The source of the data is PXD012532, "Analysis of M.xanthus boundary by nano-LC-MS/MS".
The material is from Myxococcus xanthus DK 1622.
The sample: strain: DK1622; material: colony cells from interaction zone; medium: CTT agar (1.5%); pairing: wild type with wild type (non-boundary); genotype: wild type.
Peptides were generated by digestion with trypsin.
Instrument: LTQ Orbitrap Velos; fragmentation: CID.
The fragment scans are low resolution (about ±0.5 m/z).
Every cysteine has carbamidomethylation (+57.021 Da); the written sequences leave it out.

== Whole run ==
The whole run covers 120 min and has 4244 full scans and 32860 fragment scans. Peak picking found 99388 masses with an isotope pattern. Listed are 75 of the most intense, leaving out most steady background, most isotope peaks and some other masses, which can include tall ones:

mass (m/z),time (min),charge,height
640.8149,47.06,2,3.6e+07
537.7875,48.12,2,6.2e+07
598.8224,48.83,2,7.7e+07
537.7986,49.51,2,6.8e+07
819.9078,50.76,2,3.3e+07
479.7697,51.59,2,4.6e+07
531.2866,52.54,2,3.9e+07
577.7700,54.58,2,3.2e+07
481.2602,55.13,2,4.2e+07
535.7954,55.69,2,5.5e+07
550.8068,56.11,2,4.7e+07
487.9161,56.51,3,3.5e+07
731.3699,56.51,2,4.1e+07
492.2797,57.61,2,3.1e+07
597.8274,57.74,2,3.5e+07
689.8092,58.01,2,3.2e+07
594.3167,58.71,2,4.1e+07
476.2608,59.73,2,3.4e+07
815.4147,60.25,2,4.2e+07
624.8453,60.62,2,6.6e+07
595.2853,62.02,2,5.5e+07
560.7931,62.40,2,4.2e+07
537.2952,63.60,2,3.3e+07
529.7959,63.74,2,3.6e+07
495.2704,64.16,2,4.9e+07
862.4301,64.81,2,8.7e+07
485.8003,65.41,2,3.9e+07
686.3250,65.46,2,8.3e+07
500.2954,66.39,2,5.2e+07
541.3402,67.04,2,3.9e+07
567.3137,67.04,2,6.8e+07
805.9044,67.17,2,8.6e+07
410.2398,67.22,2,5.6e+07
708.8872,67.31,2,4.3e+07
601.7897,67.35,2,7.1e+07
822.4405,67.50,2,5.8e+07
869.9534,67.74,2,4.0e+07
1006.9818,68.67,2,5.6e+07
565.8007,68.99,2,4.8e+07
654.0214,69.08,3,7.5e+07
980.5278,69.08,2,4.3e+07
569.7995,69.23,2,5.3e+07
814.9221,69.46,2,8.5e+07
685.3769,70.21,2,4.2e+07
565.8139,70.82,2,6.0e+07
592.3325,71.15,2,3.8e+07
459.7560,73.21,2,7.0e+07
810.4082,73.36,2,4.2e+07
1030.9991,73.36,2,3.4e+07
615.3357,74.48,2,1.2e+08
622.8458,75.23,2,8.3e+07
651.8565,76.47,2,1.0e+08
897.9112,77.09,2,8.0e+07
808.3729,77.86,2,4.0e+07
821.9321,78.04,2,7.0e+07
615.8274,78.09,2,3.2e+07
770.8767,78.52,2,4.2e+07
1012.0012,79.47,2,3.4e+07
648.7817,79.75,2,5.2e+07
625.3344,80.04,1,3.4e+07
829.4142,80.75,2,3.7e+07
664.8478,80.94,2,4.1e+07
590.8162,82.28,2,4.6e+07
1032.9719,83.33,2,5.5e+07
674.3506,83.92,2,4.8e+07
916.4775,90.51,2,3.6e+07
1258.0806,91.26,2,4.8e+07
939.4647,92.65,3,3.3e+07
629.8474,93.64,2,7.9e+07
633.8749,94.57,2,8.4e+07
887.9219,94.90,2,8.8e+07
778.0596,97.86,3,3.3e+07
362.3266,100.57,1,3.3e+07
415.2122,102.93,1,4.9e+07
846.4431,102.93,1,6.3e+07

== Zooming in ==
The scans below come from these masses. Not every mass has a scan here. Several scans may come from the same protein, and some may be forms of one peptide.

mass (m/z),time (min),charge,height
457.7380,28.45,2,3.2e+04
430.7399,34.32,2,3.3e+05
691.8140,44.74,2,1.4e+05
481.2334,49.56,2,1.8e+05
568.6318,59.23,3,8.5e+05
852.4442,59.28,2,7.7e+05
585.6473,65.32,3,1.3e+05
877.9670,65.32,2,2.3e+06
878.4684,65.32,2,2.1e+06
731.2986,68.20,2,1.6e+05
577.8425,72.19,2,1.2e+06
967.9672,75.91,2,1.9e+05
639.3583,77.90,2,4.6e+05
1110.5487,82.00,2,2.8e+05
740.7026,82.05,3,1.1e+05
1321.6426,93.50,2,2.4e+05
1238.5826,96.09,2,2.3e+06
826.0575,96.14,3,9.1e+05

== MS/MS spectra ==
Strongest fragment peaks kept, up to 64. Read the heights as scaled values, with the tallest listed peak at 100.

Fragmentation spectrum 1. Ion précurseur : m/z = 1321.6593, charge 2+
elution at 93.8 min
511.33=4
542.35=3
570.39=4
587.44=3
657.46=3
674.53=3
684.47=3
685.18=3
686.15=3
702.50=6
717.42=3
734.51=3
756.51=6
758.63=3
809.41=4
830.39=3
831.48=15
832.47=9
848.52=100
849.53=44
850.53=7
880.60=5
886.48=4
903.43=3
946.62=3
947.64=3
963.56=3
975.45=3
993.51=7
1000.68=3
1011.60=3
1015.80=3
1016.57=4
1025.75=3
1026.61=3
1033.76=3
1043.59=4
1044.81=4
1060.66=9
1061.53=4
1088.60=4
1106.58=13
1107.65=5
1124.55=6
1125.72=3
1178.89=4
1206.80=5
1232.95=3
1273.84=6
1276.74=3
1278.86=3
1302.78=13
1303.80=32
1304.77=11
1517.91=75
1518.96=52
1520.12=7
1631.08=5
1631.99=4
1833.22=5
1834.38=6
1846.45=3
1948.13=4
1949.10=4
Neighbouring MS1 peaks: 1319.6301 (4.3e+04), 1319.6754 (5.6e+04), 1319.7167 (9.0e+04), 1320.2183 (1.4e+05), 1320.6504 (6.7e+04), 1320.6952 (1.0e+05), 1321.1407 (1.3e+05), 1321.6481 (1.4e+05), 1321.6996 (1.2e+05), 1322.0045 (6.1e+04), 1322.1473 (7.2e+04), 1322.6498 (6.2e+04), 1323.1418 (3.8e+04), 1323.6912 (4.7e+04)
Fragment ions: y4 511.33, y8 880.60, y11 1178.89, y14 1517.91, y15 1631.08, y18 1948.13, b9 1011.60, b10 1124.55, b10-H2O 1106.58, b10 iso1 1125.72, y14 iso1 1518.96, y18 iso1 1949.10
Top candidate: YGQDMVDTTIPLEANLANAISYNK selected as M+1
Confidence: probable, 90%
Protein: Glycine cleavage system T protein (gcvT, Q1CYQ7)

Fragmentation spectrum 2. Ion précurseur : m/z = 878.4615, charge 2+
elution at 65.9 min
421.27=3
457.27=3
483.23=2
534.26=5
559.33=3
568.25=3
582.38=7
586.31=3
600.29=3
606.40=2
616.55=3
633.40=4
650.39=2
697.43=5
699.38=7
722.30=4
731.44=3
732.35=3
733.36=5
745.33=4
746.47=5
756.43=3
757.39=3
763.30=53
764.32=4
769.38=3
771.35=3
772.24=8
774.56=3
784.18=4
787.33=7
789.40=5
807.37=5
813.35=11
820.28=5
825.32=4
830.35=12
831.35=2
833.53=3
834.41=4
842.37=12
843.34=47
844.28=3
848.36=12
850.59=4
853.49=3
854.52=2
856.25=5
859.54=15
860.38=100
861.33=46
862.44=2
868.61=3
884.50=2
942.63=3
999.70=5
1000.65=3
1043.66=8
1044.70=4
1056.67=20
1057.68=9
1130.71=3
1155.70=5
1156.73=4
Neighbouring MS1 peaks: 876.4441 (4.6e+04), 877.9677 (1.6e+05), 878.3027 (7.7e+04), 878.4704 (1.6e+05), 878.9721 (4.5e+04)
Fragment ions: nothing assigned
Top candidate: unknown

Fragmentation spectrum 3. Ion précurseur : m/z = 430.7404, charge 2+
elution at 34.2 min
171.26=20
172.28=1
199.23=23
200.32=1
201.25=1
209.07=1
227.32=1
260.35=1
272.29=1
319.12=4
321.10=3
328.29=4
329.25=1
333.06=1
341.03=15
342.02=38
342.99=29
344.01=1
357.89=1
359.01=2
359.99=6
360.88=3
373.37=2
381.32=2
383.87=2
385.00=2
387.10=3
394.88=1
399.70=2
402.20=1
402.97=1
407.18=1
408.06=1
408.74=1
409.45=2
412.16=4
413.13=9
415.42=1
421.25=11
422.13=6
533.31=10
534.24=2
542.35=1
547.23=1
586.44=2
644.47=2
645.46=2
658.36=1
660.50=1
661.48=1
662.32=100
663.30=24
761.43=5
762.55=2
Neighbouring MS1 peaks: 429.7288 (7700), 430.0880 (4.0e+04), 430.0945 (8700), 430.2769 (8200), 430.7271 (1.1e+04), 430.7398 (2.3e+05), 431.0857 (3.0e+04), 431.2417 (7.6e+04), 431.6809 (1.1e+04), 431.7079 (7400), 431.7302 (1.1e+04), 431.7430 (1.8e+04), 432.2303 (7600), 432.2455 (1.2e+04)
Fragment ions: y3 319.12, y5 533.31, y6 662.32, y7 761.43, y7++ 381.32, b2 199.23, b3 328.29, y6-H2O 644.47, a2 171.26, y5 iso1 534.24, y6 iso1 663.30, y7 iso1 762.55
Top candidate: VVEVDATK
Confidence: favoured, 65%
Competing matches: anything else - outside chance, 35%
Protein: Serine-threonine protein kinase (MXAN_1088, Q1DDC5), if the peptide is right

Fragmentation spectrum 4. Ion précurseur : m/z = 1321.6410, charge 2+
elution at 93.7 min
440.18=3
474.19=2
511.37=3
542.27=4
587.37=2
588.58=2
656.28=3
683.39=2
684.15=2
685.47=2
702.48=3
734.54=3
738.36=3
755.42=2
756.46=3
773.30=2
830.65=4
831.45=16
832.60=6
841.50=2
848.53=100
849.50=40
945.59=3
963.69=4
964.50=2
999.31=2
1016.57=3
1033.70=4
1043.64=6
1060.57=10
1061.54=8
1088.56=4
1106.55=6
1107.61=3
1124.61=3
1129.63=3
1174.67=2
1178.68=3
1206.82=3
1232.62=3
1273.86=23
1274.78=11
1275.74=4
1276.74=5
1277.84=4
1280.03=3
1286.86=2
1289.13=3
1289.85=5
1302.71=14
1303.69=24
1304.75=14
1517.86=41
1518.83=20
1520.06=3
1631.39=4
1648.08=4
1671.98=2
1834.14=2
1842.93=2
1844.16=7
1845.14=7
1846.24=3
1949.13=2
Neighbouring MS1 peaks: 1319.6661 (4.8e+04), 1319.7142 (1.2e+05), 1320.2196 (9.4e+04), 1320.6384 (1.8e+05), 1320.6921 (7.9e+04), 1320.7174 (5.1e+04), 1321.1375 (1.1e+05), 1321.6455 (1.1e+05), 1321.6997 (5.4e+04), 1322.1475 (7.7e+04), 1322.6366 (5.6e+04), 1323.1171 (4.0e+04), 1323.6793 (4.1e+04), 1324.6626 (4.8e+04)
Fragment ions: y4 511.37, y11 1178.68, y14 1517.86, b10 1124.61, b10-H2O 1106.55, y14 iso1 1518.83
Top candidate: YGQDMVDTTIPLEANLANAISYNK selected as M+1
Confidence: outside chance, 35%
Competing matches: YGQDMVDTTIPLEAN[Deamidated]LANAISYNK - outside chance, 5%; YGQDMVDTTIPLEANLAN[Deamidated]AISYNK - outside chance, 5%; anything else - uncertain, 55%
Protein: Glycine cleavage system T protein (gcvT, Q1CYQ7), if the peptide is right

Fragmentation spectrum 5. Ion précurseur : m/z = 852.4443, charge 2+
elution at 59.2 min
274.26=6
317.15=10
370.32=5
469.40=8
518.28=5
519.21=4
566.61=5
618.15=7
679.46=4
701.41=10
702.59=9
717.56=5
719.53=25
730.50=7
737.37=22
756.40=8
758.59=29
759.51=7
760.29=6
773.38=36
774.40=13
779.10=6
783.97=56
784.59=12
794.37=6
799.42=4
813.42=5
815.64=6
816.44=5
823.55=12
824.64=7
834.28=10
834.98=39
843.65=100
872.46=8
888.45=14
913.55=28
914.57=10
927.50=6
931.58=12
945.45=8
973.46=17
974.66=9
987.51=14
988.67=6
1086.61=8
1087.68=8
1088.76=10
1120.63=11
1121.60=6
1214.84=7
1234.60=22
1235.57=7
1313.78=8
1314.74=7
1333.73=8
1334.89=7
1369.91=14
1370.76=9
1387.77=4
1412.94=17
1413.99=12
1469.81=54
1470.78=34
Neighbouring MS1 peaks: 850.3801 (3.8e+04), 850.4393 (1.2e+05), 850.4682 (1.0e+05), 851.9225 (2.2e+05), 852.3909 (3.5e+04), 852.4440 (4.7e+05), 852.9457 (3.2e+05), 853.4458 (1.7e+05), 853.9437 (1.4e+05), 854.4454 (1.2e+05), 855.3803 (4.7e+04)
Fragment ions: y3 317.15, y7 773.38, y8 888.45, y9 987.51, y10 1086.61, y12 1313.78, y13 1412.94, y14 1469.81, y15++ 783.97, b7 717.56, b9 931.58, b13 1387.77, y7-NH3 756.40, b3-H2O 274.26, b8-NH3 799.42, b9-H2O 913.55, prec-H2O++ 843.65, y7 iso1 774.40, b9-H2O iso1 914.57, y9 iso1 988.67, y12 iso1 1314.74, y13 iso1 1413.99, y14 iso1 1470.78
Top candidate: HPGVVQVVDQNVDAAR
Confidence: secure, 99%
Protein: Serine-threonine protein kinase (MXAN_1088, Q1DDC5)

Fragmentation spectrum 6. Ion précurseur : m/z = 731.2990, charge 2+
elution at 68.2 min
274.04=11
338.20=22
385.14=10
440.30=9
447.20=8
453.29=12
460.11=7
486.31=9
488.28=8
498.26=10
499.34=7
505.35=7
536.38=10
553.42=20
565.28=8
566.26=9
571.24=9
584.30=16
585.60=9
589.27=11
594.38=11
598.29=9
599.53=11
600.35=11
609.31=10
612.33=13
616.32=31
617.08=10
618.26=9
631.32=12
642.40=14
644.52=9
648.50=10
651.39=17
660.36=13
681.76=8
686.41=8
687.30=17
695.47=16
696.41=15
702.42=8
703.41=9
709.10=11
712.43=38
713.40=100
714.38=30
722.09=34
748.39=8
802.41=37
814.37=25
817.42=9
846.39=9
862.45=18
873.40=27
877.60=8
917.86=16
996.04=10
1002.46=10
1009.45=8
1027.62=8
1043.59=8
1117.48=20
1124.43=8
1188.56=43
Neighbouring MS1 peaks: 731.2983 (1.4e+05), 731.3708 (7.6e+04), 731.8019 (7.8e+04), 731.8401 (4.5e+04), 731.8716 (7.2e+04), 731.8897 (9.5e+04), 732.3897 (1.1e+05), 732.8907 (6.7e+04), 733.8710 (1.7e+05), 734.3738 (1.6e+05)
Fragment ions: y2 338.20, y3 453.29, y4 616.32, y6 802.41, y7 873.40, y8 1002.46, y9 1117.48, y10 1188.56, b2 274.04, b4 460.11, b5 589.27, b6 660.36, b8 846.39, b9 1009.45, b10 1124.43, y4-H2O 598.29, b5-H2O 571.24, b7-H2O or y5-H2O 713.40, prec-H2O++ 722.09
Top candidate: SWADEAADYDYR
Confidence: secure, 99%
Protein: SCP-like family protein (MXAN_7107, Q1CWK3)

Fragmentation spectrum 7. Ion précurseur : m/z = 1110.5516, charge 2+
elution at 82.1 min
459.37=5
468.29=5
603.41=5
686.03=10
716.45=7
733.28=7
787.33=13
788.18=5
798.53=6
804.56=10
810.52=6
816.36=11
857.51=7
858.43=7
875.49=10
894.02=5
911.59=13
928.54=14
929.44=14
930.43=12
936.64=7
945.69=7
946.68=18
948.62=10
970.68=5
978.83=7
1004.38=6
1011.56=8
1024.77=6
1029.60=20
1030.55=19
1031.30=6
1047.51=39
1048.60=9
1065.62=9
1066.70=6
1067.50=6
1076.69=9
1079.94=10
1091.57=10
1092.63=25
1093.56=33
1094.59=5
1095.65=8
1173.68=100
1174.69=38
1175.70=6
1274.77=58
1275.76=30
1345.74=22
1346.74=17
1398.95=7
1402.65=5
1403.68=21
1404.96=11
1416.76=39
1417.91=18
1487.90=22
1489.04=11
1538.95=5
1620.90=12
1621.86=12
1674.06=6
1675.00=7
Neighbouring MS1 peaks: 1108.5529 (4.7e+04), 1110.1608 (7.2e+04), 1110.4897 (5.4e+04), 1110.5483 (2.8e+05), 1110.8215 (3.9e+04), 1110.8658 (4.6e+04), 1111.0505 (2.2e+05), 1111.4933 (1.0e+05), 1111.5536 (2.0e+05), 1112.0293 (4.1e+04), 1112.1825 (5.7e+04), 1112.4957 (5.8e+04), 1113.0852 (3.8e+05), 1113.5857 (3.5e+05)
Fragment ions: y8 948.62, y10 1076.69, y11 1173.68, y12 1274.77, y13 1345.74, y14 1416.76, y15 1487.90, y20++ 1024.77, b7 733.28, b8 804.56, b9 875.49, b11 1047.51, b7-NH3 716.45, b8-NH3 787.33, b9-H2O 857.51, b10-H2O 928.54, b10-NH3 929.44, b11-H2O 1029.60, b8-NH3 iso1 788.18, b11 iso1 1048.60, y11 iso1 1174.69, y12 iso1 1275.76, y13 iso1 1346.74, y14 iso1 1417.91, y15 iso1 1489.04
Top candidate: GDFGENLAAATPGAWTTSQVVK
Confidence: probable, 90%
Protein: SCP-like family protein (MXAN_7107, Q1CWK3)

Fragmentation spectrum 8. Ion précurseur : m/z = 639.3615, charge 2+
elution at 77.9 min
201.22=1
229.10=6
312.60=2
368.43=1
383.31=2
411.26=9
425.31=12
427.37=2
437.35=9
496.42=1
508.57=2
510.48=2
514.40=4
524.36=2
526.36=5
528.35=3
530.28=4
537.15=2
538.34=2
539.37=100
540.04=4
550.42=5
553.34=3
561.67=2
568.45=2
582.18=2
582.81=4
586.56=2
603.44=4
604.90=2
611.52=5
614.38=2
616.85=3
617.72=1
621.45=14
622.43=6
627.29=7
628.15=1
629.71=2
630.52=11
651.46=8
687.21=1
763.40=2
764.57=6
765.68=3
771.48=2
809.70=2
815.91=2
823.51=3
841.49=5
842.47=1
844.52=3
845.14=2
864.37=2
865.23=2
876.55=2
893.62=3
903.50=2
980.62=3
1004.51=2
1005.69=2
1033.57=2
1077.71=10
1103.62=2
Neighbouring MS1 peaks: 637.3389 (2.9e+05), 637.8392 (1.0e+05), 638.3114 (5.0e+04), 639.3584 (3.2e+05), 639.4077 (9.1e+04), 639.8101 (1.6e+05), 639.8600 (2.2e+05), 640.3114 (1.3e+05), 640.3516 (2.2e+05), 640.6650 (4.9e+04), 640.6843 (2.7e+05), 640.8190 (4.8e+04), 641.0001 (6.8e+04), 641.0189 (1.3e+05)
Fragment ions: y3 437.35, y4 550.42, y5 651.46, y6 764.57, y7 893.62, y8 980.62, y9 1077.71, y9++ 539.37, b5 514.40, b6 627.29, b8 841.49, b9 1004.51, b10 1103.62, b8-H2O 823.51, prec-H2O++ 630.52, b6 iso1 628.15, y6 iso1 765.68, b8 iso1 842.47, b9 iso1 1005.69
Top candidate: LSPSELTIYVR
Confidence: favoured, 70%
Competing matches: LSPSELTLYVR - outside chance, 25%
Protein: Uncharacterized protein (MXAN_0339, Q1DFG0)

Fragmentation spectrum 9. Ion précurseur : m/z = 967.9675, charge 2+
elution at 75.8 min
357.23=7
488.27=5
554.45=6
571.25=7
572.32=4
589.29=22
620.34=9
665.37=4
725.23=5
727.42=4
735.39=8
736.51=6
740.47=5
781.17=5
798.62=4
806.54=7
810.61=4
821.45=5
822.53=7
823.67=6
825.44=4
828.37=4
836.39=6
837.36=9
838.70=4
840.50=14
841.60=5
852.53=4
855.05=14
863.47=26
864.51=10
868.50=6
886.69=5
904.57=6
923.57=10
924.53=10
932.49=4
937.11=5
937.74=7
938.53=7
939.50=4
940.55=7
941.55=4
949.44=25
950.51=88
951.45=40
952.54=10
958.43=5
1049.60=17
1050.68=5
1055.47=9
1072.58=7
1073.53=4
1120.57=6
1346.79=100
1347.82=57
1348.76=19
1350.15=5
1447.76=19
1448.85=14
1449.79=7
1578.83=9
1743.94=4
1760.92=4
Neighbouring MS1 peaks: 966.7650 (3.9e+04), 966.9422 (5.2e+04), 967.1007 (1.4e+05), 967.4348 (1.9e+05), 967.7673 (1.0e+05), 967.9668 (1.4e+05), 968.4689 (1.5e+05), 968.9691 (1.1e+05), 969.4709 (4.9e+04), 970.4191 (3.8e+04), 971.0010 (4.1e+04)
Fragment ions: y5 620.34, y6 735.39, y7 806.54, y8 863.47, y9 950.51, y10 1049.60, y11 1120.57, y13 1346.79, y14 1447.76, y15 1578.83, b3 357.23, b4 488.27, b5 589.29, b10 1072.58, b17 1760.92, y9-H2O 932.49, b5-H2O 571.25, b8-H2O 868.50, b10-NH3 1055.47, b17-NH3 1743.94, y8 iso1 864.51, y9 iso1 951.45, y10 iso1 1050.68, b10 iso1 1073.53, y13 iso1 1347.82, y14 iso1 1448.85
Top candidate: NLEMTPEAVSGADFQVAR
Confidence: secure, 99%
Protein: Uncharacterized protein (MXAN_0339, Q1DFG0)

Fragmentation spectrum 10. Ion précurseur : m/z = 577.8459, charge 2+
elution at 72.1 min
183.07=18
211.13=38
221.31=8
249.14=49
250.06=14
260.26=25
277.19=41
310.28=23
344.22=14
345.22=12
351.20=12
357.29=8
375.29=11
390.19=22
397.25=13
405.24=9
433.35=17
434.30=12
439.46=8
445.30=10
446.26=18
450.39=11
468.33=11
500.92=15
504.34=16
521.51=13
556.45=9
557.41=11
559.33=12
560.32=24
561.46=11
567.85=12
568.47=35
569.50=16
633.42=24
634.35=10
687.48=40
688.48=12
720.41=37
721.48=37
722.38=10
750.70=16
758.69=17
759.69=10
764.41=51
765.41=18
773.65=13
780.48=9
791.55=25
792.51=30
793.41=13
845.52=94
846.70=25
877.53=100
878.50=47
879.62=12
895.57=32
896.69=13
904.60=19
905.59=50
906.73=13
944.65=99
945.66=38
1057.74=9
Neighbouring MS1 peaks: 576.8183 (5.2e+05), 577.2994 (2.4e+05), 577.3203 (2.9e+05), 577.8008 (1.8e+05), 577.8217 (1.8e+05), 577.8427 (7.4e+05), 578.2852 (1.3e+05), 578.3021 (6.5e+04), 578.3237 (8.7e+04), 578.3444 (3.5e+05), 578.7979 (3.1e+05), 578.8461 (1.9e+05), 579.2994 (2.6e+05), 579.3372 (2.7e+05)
Fragment ions: y2 260.26, y3 375.29, y4 446.26, y6 687.48, y6++ 344.22, y8 845.52, y9 944.65, y10 1057.74, b2 211.13, b3 310.28, b4 397.25, b5 468.33, b8 780.48, b9 895.57, y3-H2O 357.29, b5-H2O 450.39, b9-H2O 877.53, y6 iso1 688.48, y8 iso1 846.70, b9-H2O iso1 878.50, b9 iso1 896.69, y9 iso1 945.66
Top candidate: PLVSALQADLK
Confidence: secure, 99%
Protein: Chaperone protein HtpG (htpG, Q1CZI7)

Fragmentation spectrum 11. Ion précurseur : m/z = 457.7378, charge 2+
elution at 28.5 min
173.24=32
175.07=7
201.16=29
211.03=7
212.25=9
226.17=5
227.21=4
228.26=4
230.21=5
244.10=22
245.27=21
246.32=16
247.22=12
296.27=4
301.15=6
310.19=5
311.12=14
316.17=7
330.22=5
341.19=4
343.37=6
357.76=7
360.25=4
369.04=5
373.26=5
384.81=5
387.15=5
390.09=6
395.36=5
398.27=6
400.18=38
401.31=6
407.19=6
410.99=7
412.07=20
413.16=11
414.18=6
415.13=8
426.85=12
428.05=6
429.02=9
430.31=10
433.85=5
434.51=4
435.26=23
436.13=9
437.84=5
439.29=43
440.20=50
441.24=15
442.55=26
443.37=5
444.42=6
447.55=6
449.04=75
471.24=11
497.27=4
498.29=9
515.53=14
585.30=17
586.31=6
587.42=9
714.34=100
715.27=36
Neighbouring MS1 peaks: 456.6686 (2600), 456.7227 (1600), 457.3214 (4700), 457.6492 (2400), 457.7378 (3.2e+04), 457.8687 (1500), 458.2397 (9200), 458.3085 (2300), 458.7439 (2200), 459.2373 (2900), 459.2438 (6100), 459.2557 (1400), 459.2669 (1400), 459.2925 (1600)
Fragment ions: y1 175.07, y3 400.18, y4 471.24, y5 585.30, y6 714.34, b2 201.16, b3 330.22, b5-H2O 497.27, b5-NH3 498.29, a2 173.24, prec-H2O++ 449.04, y3 iso1 401.31, y5 iso1 586.31, y6 iso1 715.27
Top candidate: TVENAPQR
Confidence: secure, 99%
Protein: Chaperone protein HtpG (htpG, Q1CZI7)

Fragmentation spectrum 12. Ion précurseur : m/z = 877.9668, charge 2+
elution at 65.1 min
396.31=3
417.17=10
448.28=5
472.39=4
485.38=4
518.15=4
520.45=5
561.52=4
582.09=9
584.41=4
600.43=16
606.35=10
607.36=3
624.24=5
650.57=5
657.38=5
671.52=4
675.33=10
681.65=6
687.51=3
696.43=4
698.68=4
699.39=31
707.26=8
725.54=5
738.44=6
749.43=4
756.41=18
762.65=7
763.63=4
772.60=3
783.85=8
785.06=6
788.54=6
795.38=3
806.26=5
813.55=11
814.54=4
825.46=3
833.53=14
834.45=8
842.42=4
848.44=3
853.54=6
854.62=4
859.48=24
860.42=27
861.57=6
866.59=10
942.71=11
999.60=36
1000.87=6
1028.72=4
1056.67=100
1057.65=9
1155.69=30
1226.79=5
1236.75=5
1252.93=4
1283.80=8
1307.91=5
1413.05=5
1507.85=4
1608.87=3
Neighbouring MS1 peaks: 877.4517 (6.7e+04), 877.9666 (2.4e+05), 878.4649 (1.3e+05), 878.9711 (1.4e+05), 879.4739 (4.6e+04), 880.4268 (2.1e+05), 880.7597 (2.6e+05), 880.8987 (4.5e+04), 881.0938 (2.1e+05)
Fragment ions: y4 448.28, y5 561.52, y6 675.33, y9 942.71, y10 999.60, y11 1056.67, y12 1155.69, y13 1226.79, y14 1283.80, b7 600.43, b8 699.39, b9 756.41, b10 813.55, b17 1507.85, b18 1608.87, y6-H2O 657.38, y8-H2O 853.54, b9-H2O 738.44, b10-H2O 795.38, b11-H2O 866.59, a8 671.52, b10 iso1 814.54, y11 iso1 1057.65
Top candidate: DGAVEGAVGGAPVNLTVTK
Confidence: secure, 99%
Protein: Uncharacterized protein (MXAN_0339, Q1DFG0)

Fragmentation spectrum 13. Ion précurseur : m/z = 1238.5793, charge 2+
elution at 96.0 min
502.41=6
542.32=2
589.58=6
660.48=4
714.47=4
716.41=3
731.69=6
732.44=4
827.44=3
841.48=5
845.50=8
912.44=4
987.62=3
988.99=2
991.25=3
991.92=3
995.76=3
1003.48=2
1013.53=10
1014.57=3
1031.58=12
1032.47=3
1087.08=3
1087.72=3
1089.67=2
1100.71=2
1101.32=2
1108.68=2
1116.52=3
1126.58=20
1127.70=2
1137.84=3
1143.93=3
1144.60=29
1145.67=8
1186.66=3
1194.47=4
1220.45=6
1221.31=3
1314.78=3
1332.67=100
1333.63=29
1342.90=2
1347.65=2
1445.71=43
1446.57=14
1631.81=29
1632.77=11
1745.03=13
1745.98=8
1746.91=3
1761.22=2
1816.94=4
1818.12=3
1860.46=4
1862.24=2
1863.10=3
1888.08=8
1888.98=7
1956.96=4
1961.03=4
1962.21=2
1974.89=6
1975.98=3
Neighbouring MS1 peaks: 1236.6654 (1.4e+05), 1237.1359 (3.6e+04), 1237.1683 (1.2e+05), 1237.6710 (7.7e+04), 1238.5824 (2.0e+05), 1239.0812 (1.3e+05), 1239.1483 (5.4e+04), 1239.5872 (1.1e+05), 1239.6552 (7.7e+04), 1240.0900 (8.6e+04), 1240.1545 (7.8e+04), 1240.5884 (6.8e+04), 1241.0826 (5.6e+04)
Fragment ions: y4 502.41, y5 589.58, y6 660.48, y12 1332.67, y13 1445.71, y14 1631.81, y15 1745.03, y17 1961.03, y19++ 1087.08, y20++ 1137.84, b7 732.44, b8 845.50, b9 1031.58, b10 1144.60, b16 1816.94, b17 1888.08, b18 1974.89, y12-H2O 1314.78, b9-H2O 1013.53, b10-H2O 1126.58, b18-H2O 1956.96, a9 1003.48, a10 1116.52, b9-H2O iso1 1014.57, b9 iso1 1032.47, b10-H2O iso1 1127.70, b10 iso1 1145.67, y12 iso1 1333.63, y13 iso1 1446.57, b16 iso1 1818.12, b17 iso1 1888.98, y17 iso1 1962.21, b18 iso1 1975.98
Top candidate: AMTPDSEIWLPDEFLAASPEEK
Confidence: secure, 99%
Protein: Uncharacterized protein (MXAN_0339, Q1DFG0)

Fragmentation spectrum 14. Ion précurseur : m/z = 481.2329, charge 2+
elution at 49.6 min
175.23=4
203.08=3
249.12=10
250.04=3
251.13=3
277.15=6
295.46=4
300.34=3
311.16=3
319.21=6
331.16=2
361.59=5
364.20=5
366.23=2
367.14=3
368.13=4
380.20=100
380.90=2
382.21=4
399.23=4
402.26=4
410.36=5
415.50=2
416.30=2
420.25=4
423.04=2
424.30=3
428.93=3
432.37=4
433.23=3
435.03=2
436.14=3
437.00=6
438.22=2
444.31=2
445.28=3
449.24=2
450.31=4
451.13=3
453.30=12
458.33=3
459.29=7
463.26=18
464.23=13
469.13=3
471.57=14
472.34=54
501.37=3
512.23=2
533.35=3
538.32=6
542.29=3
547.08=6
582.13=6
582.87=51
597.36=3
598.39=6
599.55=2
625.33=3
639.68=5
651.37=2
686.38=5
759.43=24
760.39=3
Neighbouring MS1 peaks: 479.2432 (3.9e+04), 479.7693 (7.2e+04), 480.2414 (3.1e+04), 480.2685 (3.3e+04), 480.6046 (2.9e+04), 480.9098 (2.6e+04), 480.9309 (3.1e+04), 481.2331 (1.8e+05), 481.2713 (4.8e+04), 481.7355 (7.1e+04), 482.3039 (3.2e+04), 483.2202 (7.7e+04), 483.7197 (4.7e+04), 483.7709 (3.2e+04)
Fragment ions: y3 420.25, y4 533.35, y6 759.43, y6++ 380.20, b2 203.08, b5 542.29, prec-H2O++ 472.34, y6 iso1 760.39
Top candidate: MAPELMNR
Confidence: probable, 95%
Protein: Serine-threonine protein kinase (MXAN_1088, Q1DDC5)

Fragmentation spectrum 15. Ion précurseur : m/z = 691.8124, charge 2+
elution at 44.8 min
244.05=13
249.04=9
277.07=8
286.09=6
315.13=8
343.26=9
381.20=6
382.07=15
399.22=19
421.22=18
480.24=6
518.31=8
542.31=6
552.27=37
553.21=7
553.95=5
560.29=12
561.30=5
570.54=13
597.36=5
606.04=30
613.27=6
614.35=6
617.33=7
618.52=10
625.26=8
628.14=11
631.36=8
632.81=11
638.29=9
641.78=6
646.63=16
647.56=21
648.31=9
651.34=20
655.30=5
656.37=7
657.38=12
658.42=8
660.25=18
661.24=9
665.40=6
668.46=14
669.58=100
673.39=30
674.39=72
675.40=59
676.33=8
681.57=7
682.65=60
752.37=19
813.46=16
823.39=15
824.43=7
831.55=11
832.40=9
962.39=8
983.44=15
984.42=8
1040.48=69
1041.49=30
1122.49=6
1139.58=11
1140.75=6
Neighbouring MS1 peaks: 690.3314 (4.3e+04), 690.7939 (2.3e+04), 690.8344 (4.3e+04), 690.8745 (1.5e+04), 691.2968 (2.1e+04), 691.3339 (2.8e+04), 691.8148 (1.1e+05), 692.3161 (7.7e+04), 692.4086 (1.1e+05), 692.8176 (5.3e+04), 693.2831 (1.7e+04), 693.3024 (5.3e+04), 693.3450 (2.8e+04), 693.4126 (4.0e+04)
Fragment ions: y3 421.22, y4 552.27, y5 651.34, y6 752.37, y7 823.39, y8 983.44, y9 1040.48, y10 1139.58, y10++ 570.54, y11++ 606.04, b3 244.05, b4 343.26, b6 560.29, b7 631.36, b9 831.55, b10 962.39, b6-H2O 542.31, b7-H2O 613.27, b9-H2O 813.46, prec-H2O++ 682.65, y4 iso1 553.21, b6 iso1 561.30, y7 iso1 824.43, y8 iso1 984.42, y9 iso1 1041.49, y10 iso1 1140.75
Top candidate: TAAVGCATVMCNK
Confidence: secure, 99%
Protein: SCP-like family protein (MXAN_7107, Q1CWK3)

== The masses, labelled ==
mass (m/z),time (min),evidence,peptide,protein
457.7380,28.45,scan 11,TVENAPQR,htpG
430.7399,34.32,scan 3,VVEVDATK (uncertain),"Serine-threonine protein kinase (Q1DDC5), if the peptide is right"
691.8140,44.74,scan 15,TAAVGCATVMCNK,SCP-like family protein (Q1CWK3)
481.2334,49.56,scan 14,MAPELMNR,Serine-threonine protein kinase (Q1DDC5)
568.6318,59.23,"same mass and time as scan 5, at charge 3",HPGVVQVVDQNVDAAR,Serine-threonine protein kinase (Q1DDC5)
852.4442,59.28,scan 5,HPGVVQVVDQNVDAAR,Serine-threonine protein kinase (Q1DDC5)
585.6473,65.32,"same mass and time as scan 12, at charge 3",DGAVEGAVGGAPVNLTVTK,Uncharacterized protein (Q1DFG0)
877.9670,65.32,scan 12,DGAVEGAVGGAPVNLTVTK,Uncharacterized protein (Q1DFG0)
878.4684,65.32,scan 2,unknown,-
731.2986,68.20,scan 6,SWADEAADYDYR,SCP-like family protein (Q1CWK3)
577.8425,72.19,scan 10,PLVSALQADLK,htpG
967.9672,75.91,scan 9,NLEMTPEAVSGADFQVAR,Uncharacterized protein (Q1DFG0)
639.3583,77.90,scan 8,LSPSELTIYVR (I or L uncertain),Uncharacterized protein (Q1DFG0)
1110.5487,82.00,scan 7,GDFGENLAAATPGAWTTSQVVK,SCP-like family protein (Q1CWK3)
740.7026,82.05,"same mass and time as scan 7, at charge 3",GDFGENLAAATPGAWTTSQVVK,SCP-like family protein (Q1CWK3)
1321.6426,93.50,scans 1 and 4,YGQDMVDTTIPLEANLANAISYNK selected as M+1,gcvT
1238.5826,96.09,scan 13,AMTPDSEIWLPDEFLAASPEEK,Uncharacterized protein (Q1DFG0)
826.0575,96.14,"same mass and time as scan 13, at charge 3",AMTPDSEIWLPDEFLAASPEEK,Uncharacterized protein (Q1DFG0)

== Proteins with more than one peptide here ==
- Scans 5 and 14: 2 peptides of Serine-threonine protein kinase (MXAN_1088, Q1DDC5). These scans cover residues 301-316 and 414-421 of its 516 residues. Scan 3 may belong here too.
- Scans 6, 7 and 15: 3 peptides of SCP-like family protein (MXAN_7107, Q1CWK3). These scans cover residues 77-110 and 131-143 of its 173 residues.
- Scans 8, 9, 12 and 13: 4 peptides of Uncharacterized protein (MXAN_0339, Q1DFG0). These scans cover residues 43-60, 80-98, 118-128 and 152-173 of its 181 residues.
- Scans 10 and 11: 2 peptides of Chaperone protein HtpG (htpG, Q1CZI7). These scans cover residues 2-9 and 484-494 of its 654 residues.